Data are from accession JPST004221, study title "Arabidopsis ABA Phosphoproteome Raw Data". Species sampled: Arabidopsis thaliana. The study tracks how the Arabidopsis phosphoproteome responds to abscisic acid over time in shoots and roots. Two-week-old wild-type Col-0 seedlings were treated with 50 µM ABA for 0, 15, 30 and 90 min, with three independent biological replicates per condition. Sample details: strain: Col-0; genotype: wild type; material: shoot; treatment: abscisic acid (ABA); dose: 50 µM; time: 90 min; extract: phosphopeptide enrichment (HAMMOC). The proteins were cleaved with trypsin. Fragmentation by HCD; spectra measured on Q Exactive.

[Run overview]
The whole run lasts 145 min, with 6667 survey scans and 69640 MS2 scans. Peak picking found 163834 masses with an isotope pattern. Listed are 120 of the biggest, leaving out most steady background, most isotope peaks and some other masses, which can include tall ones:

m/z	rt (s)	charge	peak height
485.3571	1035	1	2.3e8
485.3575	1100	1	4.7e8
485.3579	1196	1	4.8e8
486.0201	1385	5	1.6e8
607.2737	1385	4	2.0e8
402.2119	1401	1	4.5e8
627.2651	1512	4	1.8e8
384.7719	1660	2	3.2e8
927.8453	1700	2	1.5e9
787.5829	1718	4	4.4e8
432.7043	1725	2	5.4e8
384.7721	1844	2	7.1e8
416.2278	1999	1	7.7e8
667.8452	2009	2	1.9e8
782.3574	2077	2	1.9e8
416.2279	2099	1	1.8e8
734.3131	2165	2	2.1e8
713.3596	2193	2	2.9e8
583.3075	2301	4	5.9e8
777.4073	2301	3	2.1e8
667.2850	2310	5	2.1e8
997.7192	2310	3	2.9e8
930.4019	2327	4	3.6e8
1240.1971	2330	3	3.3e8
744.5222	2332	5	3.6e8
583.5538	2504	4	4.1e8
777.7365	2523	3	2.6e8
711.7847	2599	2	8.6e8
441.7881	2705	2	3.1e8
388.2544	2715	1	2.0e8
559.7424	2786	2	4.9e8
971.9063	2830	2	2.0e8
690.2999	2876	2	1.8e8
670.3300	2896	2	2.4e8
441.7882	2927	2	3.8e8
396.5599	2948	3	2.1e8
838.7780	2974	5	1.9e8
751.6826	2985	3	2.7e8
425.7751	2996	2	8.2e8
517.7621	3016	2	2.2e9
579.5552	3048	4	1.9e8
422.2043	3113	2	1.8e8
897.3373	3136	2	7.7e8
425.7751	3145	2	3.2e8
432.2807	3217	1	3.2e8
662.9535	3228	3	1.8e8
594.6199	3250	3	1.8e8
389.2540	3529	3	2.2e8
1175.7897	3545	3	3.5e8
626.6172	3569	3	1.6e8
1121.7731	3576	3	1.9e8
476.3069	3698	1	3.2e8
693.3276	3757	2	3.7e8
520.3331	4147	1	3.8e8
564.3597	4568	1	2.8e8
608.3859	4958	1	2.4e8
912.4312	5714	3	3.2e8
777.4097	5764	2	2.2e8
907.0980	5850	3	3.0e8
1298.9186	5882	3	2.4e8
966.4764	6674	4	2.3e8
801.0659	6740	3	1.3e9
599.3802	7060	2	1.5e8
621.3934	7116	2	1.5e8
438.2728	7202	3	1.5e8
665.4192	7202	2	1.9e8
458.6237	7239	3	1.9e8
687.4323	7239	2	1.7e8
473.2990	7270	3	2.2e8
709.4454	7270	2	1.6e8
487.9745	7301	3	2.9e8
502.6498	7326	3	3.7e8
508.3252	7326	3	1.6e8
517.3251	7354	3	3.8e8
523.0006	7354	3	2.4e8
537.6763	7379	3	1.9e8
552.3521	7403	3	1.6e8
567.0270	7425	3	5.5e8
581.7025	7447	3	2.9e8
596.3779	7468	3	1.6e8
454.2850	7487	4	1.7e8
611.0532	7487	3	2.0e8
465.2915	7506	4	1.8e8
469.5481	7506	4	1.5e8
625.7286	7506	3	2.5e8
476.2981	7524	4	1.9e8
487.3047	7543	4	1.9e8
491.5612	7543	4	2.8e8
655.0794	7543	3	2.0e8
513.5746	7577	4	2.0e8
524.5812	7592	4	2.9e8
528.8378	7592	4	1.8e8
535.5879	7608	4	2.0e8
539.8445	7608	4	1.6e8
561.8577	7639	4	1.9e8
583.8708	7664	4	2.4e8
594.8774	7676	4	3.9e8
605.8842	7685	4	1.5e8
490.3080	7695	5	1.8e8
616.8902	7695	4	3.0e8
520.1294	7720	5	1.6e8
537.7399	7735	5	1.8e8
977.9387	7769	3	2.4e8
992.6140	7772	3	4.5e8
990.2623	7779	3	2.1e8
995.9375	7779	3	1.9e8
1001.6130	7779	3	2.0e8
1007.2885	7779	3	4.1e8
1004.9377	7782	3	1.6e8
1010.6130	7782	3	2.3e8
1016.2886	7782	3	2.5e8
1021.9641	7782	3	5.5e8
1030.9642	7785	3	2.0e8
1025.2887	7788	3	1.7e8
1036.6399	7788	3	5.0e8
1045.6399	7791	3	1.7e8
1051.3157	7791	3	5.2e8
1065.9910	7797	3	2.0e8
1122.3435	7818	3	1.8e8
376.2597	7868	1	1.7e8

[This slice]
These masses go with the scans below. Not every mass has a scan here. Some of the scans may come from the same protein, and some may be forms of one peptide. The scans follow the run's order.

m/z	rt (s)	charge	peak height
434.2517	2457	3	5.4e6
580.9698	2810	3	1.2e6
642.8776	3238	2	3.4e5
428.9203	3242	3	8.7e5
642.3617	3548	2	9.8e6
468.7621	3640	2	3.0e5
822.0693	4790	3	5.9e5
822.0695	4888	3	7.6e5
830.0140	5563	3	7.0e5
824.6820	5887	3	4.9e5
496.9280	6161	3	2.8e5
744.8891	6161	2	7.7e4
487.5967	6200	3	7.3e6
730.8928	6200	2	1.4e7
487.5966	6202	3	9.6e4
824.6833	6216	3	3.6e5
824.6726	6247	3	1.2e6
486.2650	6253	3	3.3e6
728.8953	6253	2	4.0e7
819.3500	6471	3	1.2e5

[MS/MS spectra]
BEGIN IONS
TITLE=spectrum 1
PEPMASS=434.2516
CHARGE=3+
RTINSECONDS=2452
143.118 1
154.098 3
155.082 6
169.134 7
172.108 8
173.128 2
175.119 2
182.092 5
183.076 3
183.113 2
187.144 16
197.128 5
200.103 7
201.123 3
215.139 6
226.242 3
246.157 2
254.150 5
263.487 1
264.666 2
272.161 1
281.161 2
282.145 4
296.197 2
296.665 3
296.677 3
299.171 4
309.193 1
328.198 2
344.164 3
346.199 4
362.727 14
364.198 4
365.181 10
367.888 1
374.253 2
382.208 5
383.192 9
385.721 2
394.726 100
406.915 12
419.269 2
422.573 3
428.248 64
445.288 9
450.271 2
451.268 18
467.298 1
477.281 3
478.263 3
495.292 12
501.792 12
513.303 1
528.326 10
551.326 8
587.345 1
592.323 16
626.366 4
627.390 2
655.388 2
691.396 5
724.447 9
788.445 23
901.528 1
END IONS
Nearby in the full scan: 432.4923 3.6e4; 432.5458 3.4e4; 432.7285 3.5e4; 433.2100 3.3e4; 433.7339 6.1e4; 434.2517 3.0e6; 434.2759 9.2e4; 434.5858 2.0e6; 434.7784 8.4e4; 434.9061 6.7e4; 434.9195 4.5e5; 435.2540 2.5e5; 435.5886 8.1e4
Match: QAVTIPVM[Oxidation]AKAR
P(correct): 0.99
Protein: Pyridoxal 5'-phosphate synthase subunit PDX1.3 (PDX13, Q8L940)
Fragment annotation: 175.119 is y1 | 246.157 is y2 | 374.253 is y3 | 445.288 is y4 | 592.323 is y5 | 296.665 is y5(2+) | 691.396 is y6 | 346.199 is y6(2+) | 788.445 is y7 | 394.726 is y7(2+) | 901.528 is y8 | 451.268 is y8(2+) | 501.792 is y9(2+) | 551.326 is y10(2+) | 367.888 is y10(3+) | 200.103 is b2 | 299.171 is b3 | 513.303 is b5 | 528.326 is y5-CH4SO | 264.666 is y5-CH4SO(2+) | 627.390 is y6-CH4SO | 724.447 is y7-CH4SO | 362.727 is y7-CH4SO(2+) | 419.269 is y8-CH4SO(2+) | 182.092 is b2-H2O | 183.076 is b2-NH3 | 281.161 is b3-H2O | 282.145 is b3-NH3 | 382.208 is b4-H2O | 383.192 is b4-NH3 | 495.292 is b5-H2O | 172.108 is a2 | 428.248 is precursor-H2O(3+) | 169.134 is internal PV-CO | 173.128 is internal VT-CO | 183.113 is internal VT-H2O | 187.144 is internal TI-CO | 197.128 is internal PV | 201.123 is internal VT | 215.139 is internal TI | 254.150 is internal AVT-H2O | 272.161 is internal AVT | 344.164 is internal PVM[Oxidation]

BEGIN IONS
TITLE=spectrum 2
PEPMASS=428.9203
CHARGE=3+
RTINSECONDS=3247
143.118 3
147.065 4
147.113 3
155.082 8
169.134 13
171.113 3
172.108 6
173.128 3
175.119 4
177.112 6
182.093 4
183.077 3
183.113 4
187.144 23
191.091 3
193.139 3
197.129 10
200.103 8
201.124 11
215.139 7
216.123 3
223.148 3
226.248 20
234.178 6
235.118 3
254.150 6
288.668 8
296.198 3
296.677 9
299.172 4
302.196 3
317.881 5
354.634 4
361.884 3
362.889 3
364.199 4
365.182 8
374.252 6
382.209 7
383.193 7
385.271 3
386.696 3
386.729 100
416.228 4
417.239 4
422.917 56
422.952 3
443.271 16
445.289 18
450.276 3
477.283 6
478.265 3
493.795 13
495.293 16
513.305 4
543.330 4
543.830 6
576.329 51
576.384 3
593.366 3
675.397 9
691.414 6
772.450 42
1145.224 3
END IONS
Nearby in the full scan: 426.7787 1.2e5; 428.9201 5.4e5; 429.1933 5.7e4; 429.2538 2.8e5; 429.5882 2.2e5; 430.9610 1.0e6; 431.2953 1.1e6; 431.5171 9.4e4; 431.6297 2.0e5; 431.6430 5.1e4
Compared with scan 1, the neutral mass is about 15.99 Da lighter. The peaks in common include that scan's b2, b3, b5, y1, y3 and y4. Shifted by that mass, divided by the ion's charge: that scan's y5 to 576.329, y5(2+) to 288.668, y6 to 675.397, y7 to 772.450, y7(2+) to 386.729.
Match: QAVTIPVMAKAR
P(correct): 0.99
Protein: Pyridoxal 5'-phosphate synthase subunit PDX1.3 (PDX13, Q8L940)
Fragment annotation: 175.119 is y1 | 374.252 is y3 | 445.289 is y4 | 223.148 is y4(2+) | 576.329 is y5 | 288.668 is y5(2+) | 675.397 is y6 | 772.450 is y7 | 386.729 is y7(2+) | 443.271 is y8(2+) | 493.795 is y9(2+) | 543.330 is y10(2+) | 200.103 is b2 | 299.172 is b3 | 513.305 is b5 | 182.093 is b2-H2O | 183.077 is b2-NH3 | 382.209 is b4-H2O | 383.193 is b4-NH3 | 495.293 is b5-H2O | 691.414 is b7-H2O | 172.108 is a2 | 422.917 is precursor-H2O(3+) | 143.118 is internal AV-CO | 169.134 is internal PV-CO | 171.113 is internal AV | 173.128 is internal VT-CO | 183.113 is internal VT-H2O | 187.144 is internal TI-CO | 197.129 is internal PV | 201.124 is internal VT | 215.139 is internal TI

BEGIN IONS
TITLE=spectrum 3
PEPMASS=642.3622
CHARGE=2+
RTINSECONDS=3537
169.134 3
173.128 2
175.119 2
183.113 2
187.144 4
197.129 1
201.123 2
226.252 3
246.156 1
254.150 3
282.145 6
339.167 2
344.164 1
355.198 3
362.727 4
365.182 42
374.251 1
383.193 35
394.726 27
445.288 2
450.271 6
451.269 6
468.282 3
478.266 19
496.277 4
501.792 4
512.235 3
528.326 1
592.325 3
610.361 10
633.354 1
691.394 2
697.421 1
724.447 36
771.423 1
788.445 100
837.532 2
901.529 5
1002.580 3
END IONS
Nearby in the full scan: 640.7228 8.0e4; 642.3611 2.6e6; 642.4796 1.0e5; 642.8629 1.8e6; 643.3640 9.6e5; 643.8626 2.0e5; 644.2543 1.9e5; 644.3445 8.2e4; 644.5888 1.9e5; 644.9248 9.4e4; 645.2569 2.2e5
Relative to scan 1, this peptide measures about 17.02 Da lighter. The peaks in common include that scan's y4, y5, y6, y7, y7(2+), y8, y8(2+) and y9(2+). Moved by the same mass: that scan's b3 to 282.145, b5 to 496.277.
Match: [Gln->pyro-Glu]-QAVTIPVM[Oxidation]AKAR
P(correct): 0.99
Protein: Pyridoxal 5'-phosphate synthase subunit PDX1.3 (PDX13, Q8L940)
Fragment annotation: 175.119 is y1 | 246.156 is y2 | 374.251 is y3 | 445.288 is y4 | 592.325 is y5 | 691.394 is y6 | 788.445 is y7 | 394.726 is y7(2+) | 901.529 is y8 | 451.269 is y8(2+) | 1002.580 is y9 | 501.792 is y9(2+) | 282.145 is b3 | 383.193 is b4 | 496.277 is b5 | 528.326 is y5-CH4SO | 724.447 is y7-CH4SO | 771.423 is y7-NH3 | 362.727 is y7-CH4SO(2+) | 837.532 is y8-CH4SO | 365.182 is b4-H2O | 478.266 is b5-H2O | 254.150 is a3 | 355.198 is a4 | 468.282 is a5 | 610.361 is precursor-CH4SO(2+) | 633.354 is precursor-H2O(2+) | 169.134 is internal PV-CO | 173.128 is internal VT-CO | 183.113 is internal VT-H2O | 197.129 is internal PV | 201.123 is internal VT | 344.164 is internal PVM[Oxidation]

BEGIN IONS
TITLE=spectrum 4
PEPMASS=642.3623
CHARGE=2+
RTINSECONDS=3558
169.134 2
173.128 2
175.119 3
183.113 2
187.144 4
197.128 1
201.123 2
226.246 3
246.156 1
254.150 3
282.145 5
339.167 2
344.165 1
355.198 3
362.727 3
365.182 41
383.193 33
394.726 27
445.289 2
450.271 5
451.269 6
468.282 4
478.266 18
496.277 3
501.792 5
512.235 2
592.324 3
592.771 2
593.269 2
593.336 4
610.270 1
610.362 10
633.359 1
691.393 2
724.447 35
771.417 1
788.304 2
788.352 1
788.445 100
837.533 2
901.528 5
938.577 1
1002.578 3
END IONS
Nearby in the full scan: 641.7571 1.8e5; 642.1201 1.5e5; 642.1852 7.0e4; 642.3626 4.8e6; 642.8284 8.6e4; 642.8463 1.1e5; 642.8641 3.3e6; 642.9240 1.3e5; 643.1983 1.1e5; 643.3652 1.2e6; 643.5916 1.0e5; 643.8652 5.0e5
The same precursor as scan 3 and at about the same time. The peaks in common include scan 3's y5, y6, y7, y7(2+), y8, y8(2+), y9 and y9(2+).
Match: [Gln->pyro-Glu]-QAVTIPVM[Oxidation]AKAR
P(correct): 0.99
Protein: Pyridoxal 5'-phosphate synthase subunit PDX1.3 (PDX13, Q8L940)
Fragment annotation: 175.119 is y1 | 246.156 is y2 | 445.289 is y4 | 592.324 is y5 | 691.393 is y6 | 788.445 is y7 | 394.726 is y7(2+) | 901.528 is y8 | 451.269 is y8(2+) | 1002.578 is y9 | 501.792 is y9(2+) | 282.145 is b3 | 383.193 is b4 | 496.277 is b5 | 724.447 is y7-CH4SO | 771.417 is y7-NH3 | 362.727 is y7-CH4SO(2+) | 837.533 is y8-CH4SO | 938.577 is y9-CH4SO | 365.182 is b4-H2O | 478.266 is b5-H2O | 254.150 is a3 | 355.198 is a4 | 468.282 is a5 | 610.362 is precursor-CH4SO(2+) | 633.359 is precursor-H2O(2+) | 169.134 is internal PV-CO | 173.128 is internal VT-CO | 183.113 is internal VT-H2O | 197.128 is internal PV | 201.123 is internal VT | 344.165 is internal PVM[Oxidation]

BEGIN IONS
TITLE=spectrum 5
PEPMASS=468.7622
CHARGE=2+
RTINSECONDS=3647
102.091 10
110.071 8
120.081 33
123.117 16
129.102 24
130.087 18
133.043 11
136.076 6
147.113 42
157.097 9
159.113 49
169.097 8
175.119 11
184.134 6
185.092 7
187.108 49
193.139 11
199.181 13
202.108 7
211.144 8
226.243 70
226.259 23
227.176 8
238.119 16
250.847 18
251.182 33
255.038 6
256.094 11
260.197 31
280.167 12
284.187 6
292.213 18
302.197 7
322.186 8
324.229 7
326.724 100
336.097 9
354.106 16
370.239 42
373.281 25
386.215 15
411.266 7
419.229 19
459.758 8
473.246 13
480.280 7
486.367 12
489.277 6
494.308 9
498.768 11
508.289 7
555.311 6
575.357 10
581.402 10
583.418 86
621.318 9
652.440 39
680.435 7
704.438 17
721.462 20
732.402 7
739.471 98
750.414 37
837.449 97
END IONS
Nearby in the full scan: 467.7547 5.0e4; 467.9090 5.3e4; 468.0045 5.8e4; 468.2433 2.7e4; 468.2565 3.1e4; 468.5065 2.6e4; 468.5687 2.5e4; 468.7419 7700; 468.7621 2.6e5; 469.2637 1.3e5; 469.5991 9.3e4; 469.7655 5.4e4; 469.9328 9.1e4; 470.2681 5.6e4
Match: VSS[Phospho]PLLLK
P(correct): 0.99
Protein: Protein STICHEL-like 1 (At1g14460, F4HW65)
Fragment annotation: 147.113 is y1 | 260.197 is y2 | 373.281 is y3 | 486.367 is y4 | 583.418 is y5 | 292.213 is y5(2+) | 750.414 is y6 | 837.449 is y7 | 419.229 is y7(2+) | 187.108 is b2 | 354.106 is b3 | 129.102 is y1-H2O | 130.087 is y1-NH3 | 652.440 is y6-H3PO4 | 732.402 is y6-H2O | 326.724 is y6-H3PO4(2+) | 739.471 is y7-H3PO4 | 370.239 is y7-H3PO4(2+) | 169.097 is b2-H2O | 336.097 is b3-H2O | 159.113 is a2 | 459.758 is precursor-H2O(2+) | 199.181 is internal LL-CO | 211.144 is internal PL | 227.176 is internal LL | 255.038 is internal SS[Phospho] | 324.229 is internal PLL

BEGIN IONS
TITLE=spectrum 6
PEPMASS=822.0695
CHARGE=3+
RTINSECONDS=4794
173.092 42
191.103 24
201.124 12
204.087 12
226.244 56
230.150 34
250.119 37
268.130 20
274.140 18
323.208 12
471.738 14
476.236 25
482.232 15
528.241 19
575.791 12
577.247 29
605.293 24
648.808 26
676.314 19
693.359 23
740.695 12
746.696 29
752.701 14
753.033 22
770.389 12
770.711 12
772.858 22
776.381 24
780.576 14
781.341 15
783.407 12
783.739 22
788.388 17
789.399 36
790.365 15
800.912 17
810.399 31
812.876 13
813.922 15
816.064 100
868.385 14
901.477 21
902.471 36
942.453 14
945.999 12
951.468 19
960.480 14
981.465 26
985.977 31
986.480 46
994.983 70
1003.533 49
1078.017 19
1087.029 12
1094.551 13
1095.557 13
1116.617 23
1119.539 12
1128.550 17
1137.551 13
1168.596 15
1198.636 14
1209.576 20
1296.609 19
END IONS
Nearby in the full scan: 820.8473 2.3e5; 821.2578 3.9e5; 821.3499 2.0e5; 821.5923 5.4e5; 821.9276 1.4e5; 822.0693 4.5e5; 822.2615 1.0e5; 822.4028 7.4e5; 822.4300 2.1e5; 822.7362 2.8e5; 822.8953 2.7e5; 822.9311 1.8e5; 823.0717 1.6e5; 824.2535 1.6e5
Match: TKS[Phospho]IEAASLLDSPPKPADSPSTAT
P(correct): 0.85
Other possibilities: none of these [0.15]
Protein: At1g67910 (At1g67910, Q9C9V7)
Fragment annotation: 191.103 is y2 | 476.236 is y5 | 1168.596 is y12 | 788.388 is y23(3+) | 230.150 is b2 | 868.385 is b8 | 981.465 is b9 | 1094.551 is b10 | 1209.576 is b11 | 605.293 is b11(2+) | 1296.609 is b12 | 648.808 is b12(2+) | 951.468 is b18(2+) | 994.983 is b19(2+) | 1087.029 is b21(2+) | 1137.551 is b22(2+) | 173.092 is y2-H2O | 274.140 is y3-H2O | 575.791 is y12-H2O(2+) | 482.232 is b9-H2O(2+) | 1198.636 is b12-H3PO4 | 902.471 is b18-H3PO4(2+) | 942.453 is b18-H2O(2+) | 945.999 is b19-H3PO4(2+) | 985.977 is b19-H2O(2+) | 1078.017 is b21-H2O(2+) | 1128.550 is b22-H2O(2+) | 816.064 is precursor-H2O(3+) | 201.124 is internal SL | 323.208 is internal PPK | 986.480 is b19-H2O(2+) iso1 | 1095.557 is b10 iso1

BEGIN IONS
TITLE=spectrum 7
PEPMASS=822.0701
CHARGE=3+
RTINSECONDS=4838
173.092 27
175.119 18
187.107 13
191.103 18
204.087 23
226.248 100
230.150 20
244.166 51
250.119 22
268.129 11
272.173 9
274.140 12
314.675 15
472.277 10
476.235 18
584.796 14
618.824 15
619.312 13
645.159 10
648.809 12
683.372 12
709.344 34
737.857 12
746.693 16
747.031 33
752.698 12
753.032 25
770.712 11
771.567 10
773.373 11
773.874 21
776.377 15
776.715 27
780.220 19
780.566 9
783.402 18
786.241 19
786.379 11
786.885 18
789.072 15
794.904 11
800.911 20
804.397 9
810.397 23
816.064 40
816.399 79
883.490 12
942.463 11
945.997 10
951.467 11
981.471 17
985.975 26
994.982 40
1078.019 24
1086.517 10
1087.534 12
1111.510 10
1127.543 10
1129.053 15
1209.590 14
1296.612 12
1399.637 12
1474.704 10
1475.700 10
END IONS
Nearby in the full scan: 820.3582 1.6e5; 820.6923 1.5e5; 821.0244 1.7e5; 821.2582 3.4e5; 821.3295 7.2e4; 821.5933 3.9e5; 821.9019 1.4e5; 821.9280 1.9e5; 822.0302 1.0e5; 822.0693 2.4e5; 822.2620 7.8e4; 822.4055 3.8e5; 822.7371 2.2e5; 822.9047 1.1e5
Same precursor as scan 6. The peaks in common include that scan's b2, b9, b12, b12(2+), b18(2+), b19(2+), y2 and y5.
Match: TKS[Phospho]IEAASLLDSPPKPADSPSTAT
P(correct): 0.75
Other possibilities: TKSIEAAS[Phospho]LLDSPPKPADSPSTAT [0.10]; none of these [0.15]
Protein: At1g67910 (At1g67910, Q9C9V7)
Fragment annotation (top candidate): 191.103 is y2 | 476.235 is y5 | 584.796 is y12(2+) | 230.150 is b2 | 981.471 is b9 | 1296.612 is b12 | 648.809 is b12(2+) | 951.467 is b18(2+) | 994.982 is b19(2+) | 173.092 is y2-H2O | 274.140 is y3-H2O | 619.312 is y13-H2O(2+) | 683.372 is b7-H3PO4 | 883.490 is b9-H3PO4 | 800.911 is b15-H2O(2+) | 942.463 is b18-H2O(2+) | 945.997 is b19-H3PO4(2+) | 985.975 is b19-H2O(2+) | 1078.019 is b21-H2O(2+) | 816.064 is precursor-H2O(3+) | 816.399 is precursor-NH3(3+)

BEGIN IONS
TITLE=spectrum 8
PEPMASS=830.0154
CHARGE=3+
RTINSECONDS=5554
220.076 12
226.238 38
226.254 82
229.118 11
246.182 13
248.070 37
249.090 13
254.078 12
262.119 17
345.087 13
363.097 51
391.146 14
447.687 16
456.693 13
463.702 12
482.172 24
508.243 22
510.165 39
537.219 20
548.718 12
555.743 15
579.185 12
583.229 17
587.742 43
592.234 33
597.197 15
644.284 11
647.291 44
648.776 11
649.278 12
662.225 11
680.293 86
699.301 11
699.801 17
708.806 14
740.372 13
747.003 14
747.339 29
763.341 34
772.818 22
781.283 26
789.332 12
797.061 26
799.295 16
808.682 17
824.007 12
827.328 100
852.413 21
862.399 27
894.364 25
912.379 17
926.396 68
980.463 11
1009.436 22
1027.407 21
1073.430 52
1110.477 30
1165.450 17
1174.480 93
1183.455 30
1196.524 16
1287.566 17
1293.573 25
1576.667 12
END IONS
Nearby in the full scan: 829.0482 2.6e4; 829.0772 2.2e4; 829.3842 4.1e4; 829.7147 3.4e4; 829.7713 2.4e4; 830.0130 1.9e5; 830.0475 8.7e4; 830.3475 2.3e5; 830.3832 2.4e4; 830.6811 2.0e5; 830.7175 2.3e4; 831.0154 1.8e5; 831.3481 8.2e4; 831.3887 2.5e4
Match: C[Carbamidomethyl]SDFSTTIDSSLTM[Dioxidation]VMGDDM[Oxidation]VK
P(correct): 0.55
Other possibilities: C[Carbamidomethyl]SDFSTTIDSSLTMVM[Dioxidation]GDDM[Oxidation]VK [0.35]
Protein: Glyceraldehyde-3-phosphate dehydrogenase GAPA1, chloroplastic (GAPA1, P25856)
Fragment annotation (top candidate): 246.182 is y2 | 508.243 is y4 | 680.293 is y6 | 1073.430 is y9 | 537.219 is y9(2+) | 1174.480 is y10 | 587.742 is y10(2+) | 1287.566 is y11 | 644.284 is y11(2+) | 1576.667 is y14 | 248.070 is b2 | 363.097 is b3 | 510.165 is b4 | 597.197 is b5 | 799.295 is b7 | 912.379 is b8 | 1027.407 is b9 | 747.339 is y7-CH4SO | 1009.436 is y9-CH4SO | 1110.477 is y10-CH4SO | 555.743 is y10-CH4SO(2+) | 345.087 is b3-H2O | 579.185 is b5-H2O | 781.283 is b7-H2O | 894.364 is b8-H2O | 1183.455 is b11-H2O | 220.076 is a2 | 482.172 is a4 | 808.682 is precursor-CH4SO(3+) | 824.007 is precursor-H2O(3+) | 229.118 is internal ID

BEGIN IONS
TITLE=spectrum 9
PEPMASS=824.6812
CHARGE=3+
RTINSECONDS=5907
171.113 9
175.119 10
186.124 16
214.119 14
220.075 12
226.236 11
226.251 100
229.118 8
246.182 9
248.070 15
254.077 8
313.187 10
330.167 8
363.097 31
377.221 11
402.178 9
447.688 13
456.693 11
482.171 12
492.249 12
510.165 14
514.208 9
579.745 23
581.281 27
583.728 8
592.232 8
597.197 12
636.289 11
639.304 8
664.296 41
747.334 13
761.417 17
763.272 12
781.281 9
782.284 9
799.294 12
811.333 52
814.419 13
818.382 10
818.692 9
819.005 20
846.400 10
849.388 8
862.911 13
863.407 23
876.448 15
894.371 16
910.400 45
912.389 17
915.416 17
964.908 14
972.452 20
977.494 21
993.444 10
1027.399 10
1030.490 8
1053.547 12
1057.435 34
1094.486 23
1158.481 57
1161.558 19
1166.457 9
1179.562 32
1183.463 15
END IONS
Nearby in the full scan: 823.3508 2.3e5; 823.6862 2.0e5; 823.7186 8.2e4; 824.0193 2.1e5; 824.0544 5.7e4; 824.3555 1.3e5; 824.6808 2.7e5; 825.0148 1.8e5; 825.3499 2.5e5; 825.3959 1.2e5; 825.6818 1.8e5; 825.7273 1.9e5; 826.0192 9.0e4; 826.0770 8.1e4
Match: C[Carbamidomethyl]SDFSTTIDSSLTM[Oxidation]VM[Oxidation]GDDMVK
P(correct): 0.99
Protein: Glyceraldehyde-3-phosphate dehydrogenase GAPA1, chloroplastic (GAPA1, P25856)
Fragment annotation: 246.182 is y2 | 377.221 is y3 | 492.249 is y4 | 664.296 is y6 | 811.333 is y7 | 910.400 is y8 | 1057.435 is y9 | 1158.481 is y10 | 579.745 is y10(2+) | 636.289 is y11(2+) | 248.070 is b2 | 363.097 is b3 | 510.165 is b4 | 597.197 is b5 | 799.294 is b7 | 1027.399 is b9 | 747.334 is y7-CH4SO | 846.400 is y8-CH4SO | 993.444 is y9-CH4SO | 1094.486 is y10-CH4SO | 781.281 is b7-H2O | 894.371 is b8-H2O | 1183.463 is b11-H2O | 220.075 is a2 | 482.171 is a4 | 819.005 is precursor-NH3(3+) | 229.118 is internal ID | 330.167 is internal TID

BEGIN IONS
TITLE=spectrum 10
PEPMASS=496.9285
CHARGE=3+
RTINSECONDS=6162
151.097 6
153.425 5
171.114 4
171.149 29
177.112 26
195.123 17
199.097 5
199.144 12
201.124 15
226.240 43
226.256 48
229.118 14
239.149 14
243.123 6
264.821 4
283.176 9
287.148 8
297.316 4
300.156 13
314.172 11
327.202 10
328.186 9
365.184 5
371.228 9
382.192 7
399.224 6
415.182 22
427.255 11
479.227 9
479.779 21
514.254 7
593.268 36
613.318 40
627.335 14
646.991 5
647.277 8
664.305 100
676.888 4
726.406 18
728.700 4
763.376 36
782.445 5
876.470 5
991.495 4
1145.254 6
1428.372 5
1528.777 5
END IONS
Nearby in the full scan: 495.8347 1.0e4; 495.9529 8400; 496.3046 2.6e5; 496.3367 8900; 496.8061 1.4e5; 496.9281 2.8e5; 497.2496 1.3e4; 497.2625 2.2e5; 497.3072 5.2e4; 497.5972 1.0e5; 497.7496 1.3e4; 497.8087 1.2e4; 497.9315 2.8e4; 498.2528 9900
Match: VVDLADIVANNW[Dioxidation]K
P(correct): 0.90
Protein: Glyceraldehyde-3-phosphate dehydrogenase GAPA1, chloroplastic (GAPA1, P25856) (or a close relative)
Fragment annotation: 365.184 is y2 | 479.227 is y3 | 593.268 is y4 | 664.305 is y5 | 763.376 is y6 | 382.192 is y6(2+) | 876.470 is y7 | 991.495 is y8 | 199.144 is b2 | 314.172 is b3 | 427.255 is b4 | 613.318 is b6 | 726.406 is b7 | 647.277 is y5-NH3 | 171.149 is a2 | 171.114 is internal VA | 201.124 is internal DL-CO | 229.118 is internal DL | 300.156 is internal DLA | 328.186 is internal VDL | 399.224 is internal VDLA | 415.182 is internal DLAD

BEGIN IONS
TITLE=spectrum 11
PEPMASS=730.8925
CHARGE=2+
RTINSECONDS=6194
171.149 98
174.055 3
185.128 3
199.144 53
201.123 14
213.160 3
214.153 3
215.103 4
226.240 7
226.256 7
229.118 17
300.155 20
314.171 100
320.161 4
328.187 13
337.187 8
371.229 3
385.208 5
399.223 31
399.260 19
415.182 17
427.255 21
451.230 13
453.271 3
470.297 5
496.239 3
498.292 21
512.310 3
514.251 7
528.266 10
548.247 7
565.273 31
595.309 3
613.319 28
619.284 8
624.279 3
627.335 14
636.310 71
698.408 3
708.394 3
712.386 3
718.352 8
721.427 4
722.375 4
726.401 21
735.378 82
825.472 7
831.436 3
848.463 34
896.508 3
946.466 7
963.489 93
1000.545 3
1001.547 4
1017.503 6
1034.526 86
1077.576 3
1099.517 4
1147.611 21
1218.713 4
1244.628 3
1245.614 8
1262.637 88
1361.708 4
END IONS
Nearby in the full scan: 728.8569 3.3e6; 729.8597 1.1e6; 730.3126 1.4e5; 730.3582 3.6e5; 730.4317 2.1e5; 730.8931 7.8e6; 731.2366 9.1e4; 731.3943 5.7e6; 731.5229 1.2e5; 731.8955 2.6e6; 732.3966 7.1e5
Compared with scan 10, the neutral mass is about 27.99 Da lighter. Shared peaks include scan 10's b2, b3, b4, b6 and b7. Shifted by that mass: that scan's y2 to 337.187, y3 to 451.230, y4 to 565.273, y5 to 636.310, y6 to 735.378.
Match: VVDLADIVANNW[Trp->Kynurenin]K
P(correct): 0.90
Protein: Glyceraldehyde-3-phosphate dehydrogenase GAPA1, chloroplastic (GAPA1, P25856) (or a close relative)
Fragment annotation: 337.187 is y2 | 451.230 is y3 | 565.273 is y4 | 636.310 is y5 | 735.378 is y6 | 848.463 is y7 | 963.489 is y8 | 1034.526 is y9 | 1147.611 is y10 | 1262.637 is y11 | 1361.708 is y12 | 199.144 is b2 | 314.171 is b3 | 427.255 is b4 | 498.292 is b5 | 613.319 is b6 | 726.401 is b7 | 825.472 is b8 | 896.508 is b9 | 320.161 is y2-NH3 | 548.247 is y4-NH3 | 619.284 is y5-NH3 | 718.352 is y6-NH3 | 831.436 is y7-NH3 | 946.466 is y8-NH3 | 1017.503 is y9-NH3 | 1244.628 is y11-H2O | 1245.614 is y11-NH3 | 595.309 is b6-H2O | 708.394 is b7-H2O | 171.149 is a2 | 399.260 is a4 | 470.297 is a5 | 698.408 is a7 | 722.375 is precursor-NH3(2+) | 185.128 is internal LA | 201.123 is internal DL-CO | 213.160 is internal IV | 215.103 is internal VD | 229.118 is internal DL | 300.155 is internal DLA | 328.187 is internal VDL | 399.223 is internal VDLA | 415.182 is internal DLAD

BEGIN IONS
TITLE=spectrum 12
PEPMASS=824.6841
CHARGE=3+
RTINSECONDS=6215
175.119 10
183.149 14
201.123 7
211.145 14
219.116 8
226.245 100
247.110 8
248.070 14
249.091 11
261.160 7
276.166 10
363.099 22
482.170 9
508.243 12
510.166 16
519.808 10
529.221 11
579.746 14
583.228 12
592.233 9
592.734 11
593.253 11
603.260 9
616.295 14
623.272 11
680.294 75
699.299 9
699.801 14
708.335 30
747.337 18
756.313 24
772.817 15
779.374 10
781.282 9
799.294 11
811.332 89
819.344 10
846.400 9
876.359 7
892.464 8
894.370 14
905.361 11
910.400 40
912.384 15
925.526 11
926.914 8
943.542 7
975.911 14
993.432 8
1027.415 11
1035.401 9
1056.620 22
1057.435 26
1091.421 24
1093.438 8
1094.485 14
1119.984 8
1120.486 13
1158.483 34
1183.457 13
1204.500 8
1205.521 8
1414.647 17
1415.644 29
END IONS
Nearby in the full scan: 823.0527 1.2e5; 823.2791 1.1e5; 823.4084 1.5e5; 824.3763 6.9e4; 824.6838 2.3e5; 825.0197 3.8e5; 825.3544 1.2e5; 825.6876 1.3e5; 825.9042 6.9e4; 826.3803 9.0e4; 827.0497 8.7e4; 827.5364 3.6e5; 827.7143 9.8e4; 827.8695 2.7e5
The same precursor as scan 9, but 5 min later. A modification may sit on another residue here, which would move the fragments between the two sites. The peaks in common include scan 9's b4, b7, b9, y7, y8, y9, y10 and y10(2+).
Match: C[Carbamidomethyl]SDFSTTIDSSLTM[Oxidation]VMGDDM[Oxidation]VK
P(correct): 0.99
Protein: Glyceraldehyde-3-phosphate dehydrogenase GAPA1, chloroplastic (GAPA1, P25856)
Fragment annotation: 508.243 is y4 | 623.272 is y5 | 680.294 is y6 | 811.332 is y7 | 910.400 is y8 | 1057.435 is y9 | 529.221 is y9(2+) | 1158.483 is y10 | 579.746 is y10(2+) | 248.070 is b2 | 363.099 is b3 | 510.166 is b4 | 799.294 is b7 | 912.384 is b8 | 1027.415 is b9 | 616.295 is y6-CH4SO | 747.337 is y7-CH4SO | 846.400 is y8-CH4SO | 1094.485 is y10-CH4SO | 781.282 is b7-H2O | 894.370 is b8-H2O | 1183.457 is b11-H2O | 482.170 is a4 | 201.123 is internal SL | 219.116 is internal M[Oxidation]V-CO | 247.110 is internal M[Oxidation]V | 249.091 is internal TM[Oxidation]
Probably mixed in: RFAILSGPTIPIIGEGDEEANDR, 3+, precursor 824.09. Ions: 175.119 is y1 | 905.361 is y8 | 943.542 is b9 | 1056.620 is b10 | 1091.421 is y10 | 1414.647 is y13

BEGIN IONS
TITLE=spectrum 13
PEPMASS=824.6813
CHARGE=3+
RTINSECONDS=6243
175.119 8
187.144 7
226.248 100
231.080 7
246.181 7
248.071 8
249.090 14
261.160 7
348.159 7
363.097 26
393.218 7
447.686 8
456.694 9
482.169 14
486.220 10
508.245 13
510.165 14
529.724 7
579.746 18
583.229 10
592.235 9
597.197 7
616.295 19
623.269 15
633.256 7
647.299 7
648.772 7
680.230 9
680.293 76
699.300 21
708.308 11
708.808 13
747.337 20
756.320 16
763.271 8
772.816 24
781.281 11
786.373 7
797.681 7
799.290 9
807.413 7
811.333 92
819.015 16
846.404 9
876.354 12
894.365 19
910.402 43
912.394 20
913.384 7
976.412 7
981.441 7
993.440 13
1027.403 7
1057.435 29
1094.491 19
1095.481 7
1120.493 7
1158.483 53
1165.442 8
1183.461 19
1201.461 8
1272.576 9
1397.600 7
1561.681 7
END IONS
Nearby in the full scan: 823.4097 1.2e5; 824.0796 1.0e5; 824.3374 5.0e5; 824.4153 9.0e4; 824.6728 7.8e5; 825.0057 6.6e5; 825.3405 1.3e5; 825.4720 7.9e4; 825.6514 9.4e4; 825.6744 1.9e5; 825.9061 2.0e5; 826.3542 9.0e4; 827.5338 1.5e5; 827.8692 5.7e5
The same precursor as scan 9, but 6 min later. A modification may sit on another residue here, which would move the fragments between the two sites. Shared peaks include scan 9's b7, b9, y2, y7, y8, y9, y10 and y10(2+).
Match: C[Carbamidomethyl]SDFSTTIDSSLTM[Oxidation]VMGDDM[Oxidation]VK
P(correct): 0.99
Protein: Glyceraldehyde-3-phosphate dehydrogenase GAPA1, chloroplastic (GAPA1, P25856)
Fragment annotation: 246.181 is y2 | 393.218 is y3 | 508.245 is y4 | 623.269 is y5 | 680.293 is y6 | 811.333 is y7 | 910.402 is y8 | 1057.435 is y9 | 1158.483 is y10 | 579.746 is y10(2+) | 248.071 is b2 | 363.097 is b3 | 510.165 is b4 | 597.197 is b5 | 799.290 is b7 | 1027.403 is b9 | 1201.461 is b11 | 616.295 is y6-CH4SO | 747.337 is y7-CH4SO | 846.404 is y8-CH4SO | 993.440 is y9-CH4SO | 1094.491 is y10-CH4SO | 680.230 is b6-H2O | 781.281 is b7-H2O | 894.365 is b8-H2O | 1183.461 is b11-H2O | 1397.600 is b13-H2O | 482.169 is a4 | 231.080 is internal TM[Oxidation]-H2O | 249.090 is internal TM[Oxidation] | 348.159 is internal TM[Oxidation]V

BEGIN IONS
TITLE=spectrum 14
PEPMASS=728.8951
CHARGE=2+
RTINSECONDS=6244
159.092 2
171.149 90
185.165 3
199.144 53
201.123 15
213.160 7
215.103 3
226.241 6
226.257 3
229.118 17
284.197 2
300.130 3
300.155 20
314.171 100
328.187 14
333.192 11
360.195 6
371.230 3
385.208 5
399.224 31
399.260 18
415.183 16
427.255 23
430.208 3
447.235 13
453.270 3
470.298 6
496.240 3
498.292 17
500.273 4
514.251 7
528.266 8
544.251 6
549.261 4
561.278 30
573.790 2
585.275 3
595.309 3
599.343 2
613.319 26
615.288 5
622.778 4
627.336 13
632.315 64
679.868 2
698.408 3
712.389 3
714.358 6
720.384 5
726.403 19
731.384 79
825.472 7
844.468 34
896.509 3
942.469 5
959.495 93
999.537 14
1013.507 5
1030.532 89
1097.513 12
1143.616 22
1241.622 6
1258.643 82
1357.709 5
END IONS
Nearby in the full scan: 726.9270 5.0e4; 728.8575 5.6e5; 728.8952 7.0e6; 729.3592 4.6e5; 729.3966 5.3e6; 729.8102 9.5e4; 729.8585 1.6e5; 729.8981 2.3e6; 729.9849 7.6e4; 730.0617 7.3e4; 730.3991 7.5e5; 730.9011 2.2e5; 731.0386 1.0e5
Against scan 11, this peptide measures about 3.99 Da lighter. The peaks in common include scan 11's b2, b3, b4, b5, b6, b7, b8 and b9. Moved by the same mass: that scan's y2 to 333.192, y3 to 447.235, y4 to 561.278, y5 to 632.315, y6 to 731.384.
Match: VVDLADIVANNWK
P(correct): 0.99
Protein: Glyceraldehyde-3-phosphate dehydrogenase GAPA1, chloroplastic (GAPA1, P25856) (or a close relative)
Fragment annotation: 333.192 is y2 | 447.235 is y3 | 561.278 is y4 | 632.315 is y5 | 731.384 is y6 | 844.468 is y7 | 959.495 is y8 | 1030.532 is y9 | 1143.616 is y10 | 1258.643 is y11 | 1357.709 is y12 | 199.144 is b2 | 314.171 is b3 | 427.255 is b4 | 498.292 is b5 | 613.319 is b6 | 726.403 is b7 | 825.472 is b8 | 896.509 is b9 | 430.208 is y3-NH3 | 544.251 is y4-NH3 | 615.288 is y5-NH3 | 714.358 is y6-NH3 | 942.469 is y8-NH3 | 1013.507 is y9-NH3 | 1241.622 is y11-NH3 | 595.309 is b6-H2O | 171.149 is a2 | 399.260 is a4 | 470.298 is a5 | 698.408 is a7 | 720.384 is precursor-NH3(2+) | 185.165 is internal IV-CO | 201.123 is internal DL-CO | 213.160 is internal IV | 215.103 is internal VD | 229.118 is internal DL | 284.197 is internal IVA | 300.130 is internal ANN | 300.155 is internal DLA | 328.187 is internal VDL | 399.224 is internal VDLA | 415.183 is internal DLAD | 159.092 is imm W

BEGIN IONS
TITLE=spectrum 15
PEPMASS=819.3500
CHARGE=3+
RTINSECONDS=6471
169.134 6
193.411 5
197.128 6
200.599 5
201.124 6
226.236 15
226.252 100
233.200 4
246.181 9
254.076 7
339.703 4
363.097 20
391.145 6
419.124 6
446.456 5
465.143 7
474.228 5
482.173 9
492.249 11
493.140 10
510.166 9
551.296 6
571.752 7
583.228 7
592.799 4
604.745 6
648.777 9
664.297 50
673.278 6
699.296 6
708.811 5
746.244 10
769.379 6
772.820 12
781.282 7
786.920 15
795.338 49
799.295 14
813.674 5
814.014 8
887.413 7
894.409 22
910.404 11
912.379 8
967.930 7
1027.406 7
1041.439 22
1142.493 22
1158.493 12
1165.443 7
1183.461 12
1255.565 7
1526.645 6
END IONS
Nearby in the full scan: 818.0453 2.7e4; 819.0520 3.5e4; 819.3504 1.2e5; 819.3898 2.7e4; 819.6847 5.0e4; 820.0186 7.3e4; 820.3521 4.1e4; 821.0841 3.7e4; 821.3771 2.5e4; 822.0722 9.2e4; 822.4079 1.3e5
Compared with scan 9, the neutral mass is about 15.99 Da lighter. The peaks in common include that scan's b3, b4, b7, b9, y2, y4 and y6. Shifted by that mass, divided by the ion's charge: scan 9's y7 to 795.338, y8 to 894.409, y9 to 1041.439, y10 to 1142.493, y10(2+) to 571.752.
Match: C[Carbamidomethyl]SDFSTTIDSSLTM[Oxidation]VMGDDMVK
P(correct): 0.99
Protein: Glyceraldehyde-3-phosphate dehydrogenase GAPA1, chloroplastic (GAPA1, P25856)
Fragment annotation: 246.181 is y2 | 492.249 is y4 | 664.297 is y6 | 795.338 is y7 | 894.409 is y8 | 1041.439 is y9 | 1142.493 is y10 | 571.752 is y10(2+) | 1255.565 is y11 | 363.097 is b3 | 510.166 is b4 | 799.295 is b7 | 912.379 is b8 | 1027.406 is b9 | 1526.645 is y14-H2O | 781.282 is b7-H2O | 1183.461 is b11-H2O | 482.173 is a4 | 813.674 is precursor-NH3(3+) | 201.124 is internal SL | 419.124 is internal MGDD | 814.014 is precursor-NH3(3+) iso1

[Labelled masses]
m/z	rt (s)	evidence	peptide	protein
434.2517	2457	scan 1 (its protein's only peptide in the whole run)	QAVTIPVM[Oxidation]AKAR	PDX13 (rests on one peptide)
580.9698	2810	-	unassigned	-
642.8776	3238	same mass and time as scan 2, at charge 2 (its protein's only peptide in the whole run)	QAVTIPVMAKAR	PDX13 (rests on one peptide)
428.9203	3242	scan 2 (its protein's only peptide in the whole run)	QAVTIPVMAKAR	PDX13 (rests on one peptide)
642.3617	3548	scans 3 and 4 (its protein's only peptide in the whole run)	[Gln->pyro-Glu]-QAVTIPVM[Oxidation]AKAR	PDX13 (rests on one peptide)
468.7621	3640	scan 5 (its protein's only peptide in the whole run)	VSS[Phospho]PLLLK	At1g14460 (rests on one peptide)
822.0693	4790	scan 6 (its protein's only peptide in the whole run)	TKS[Phospho]IEAASLLDSPPKPADSPSTAT	At1g67910 (Q9C9V7) (rests on one peptide)
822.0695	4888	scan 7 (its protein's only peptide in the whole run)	TKS[Phospho]IEAASLLDSPPKPADSPSTAT (site uncertain)	At1g67910 (Q9C9V7) (rests on one peptide)
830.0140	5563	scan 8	C[Carbamidomethyl]SDFSTTIDSSLTM[Dioxidation]VMGDDM[Oxidation]VK (site uncertain)	GAPA1
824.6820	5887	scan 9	C[Carbamidomethyl]SDFSTTIDSSLTM[Oxidation]VM[Oxidation]GDDMVK	GAPA1
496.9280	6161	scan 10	VVDLADIVANNW[Dioxidation]K	GAPA1 (or a close relative)
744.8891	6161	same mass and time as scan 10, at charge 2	VVDLADIVANNW[Dioxidation]K	GAPA1 (or a close relative)
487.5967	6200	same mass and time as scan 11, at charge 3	VVDLADIVANNW[Trp->Kynurenin]K	GAPA1 (or a close relative)
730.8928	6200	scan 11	VVDLADIVANNW[Trp->Kynurenin]K	GAPA1 (or a close relative)
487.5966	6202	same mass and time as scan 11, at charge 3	VVDLADIVANNW[Trp->Kynurenin]K	GAPA1 (or a close relative)
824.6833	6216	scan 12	C[Carbamidomethyl]SDFSTTIDSSLTM[Oxidation]VMGDDM[Oxidation]VK	GAPA1
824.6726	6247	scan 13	C[Carbamidomethyl]SDFSTTIDSSLTM[Oxidation]VMGDDM[Oxidation]VK	GAPA1
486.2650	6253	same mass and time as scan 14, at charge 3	VVDLADIVANNWK	GAPA1 (or a close relative)
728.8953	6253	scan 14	VVDLADIVANNWK	GAPA1 (or a close relative)
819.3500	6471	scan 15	C[Carbamidomethyl]SDFSTTIDSSLTM[Oxidation]VMGDDMVK	GAPA1

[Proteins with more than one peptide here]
- Scans 8, 9, 10, 11, 12, 13, 14 and 15: 2 peptides of Glyceraldehyde-3-phosphate dehydrogenase GAPA1, chloroplastic (GAPA1, P25856). These scans cover residues 348-369 and 384-396 of its 396 residues. 1 of the peptides could also come from a close relative.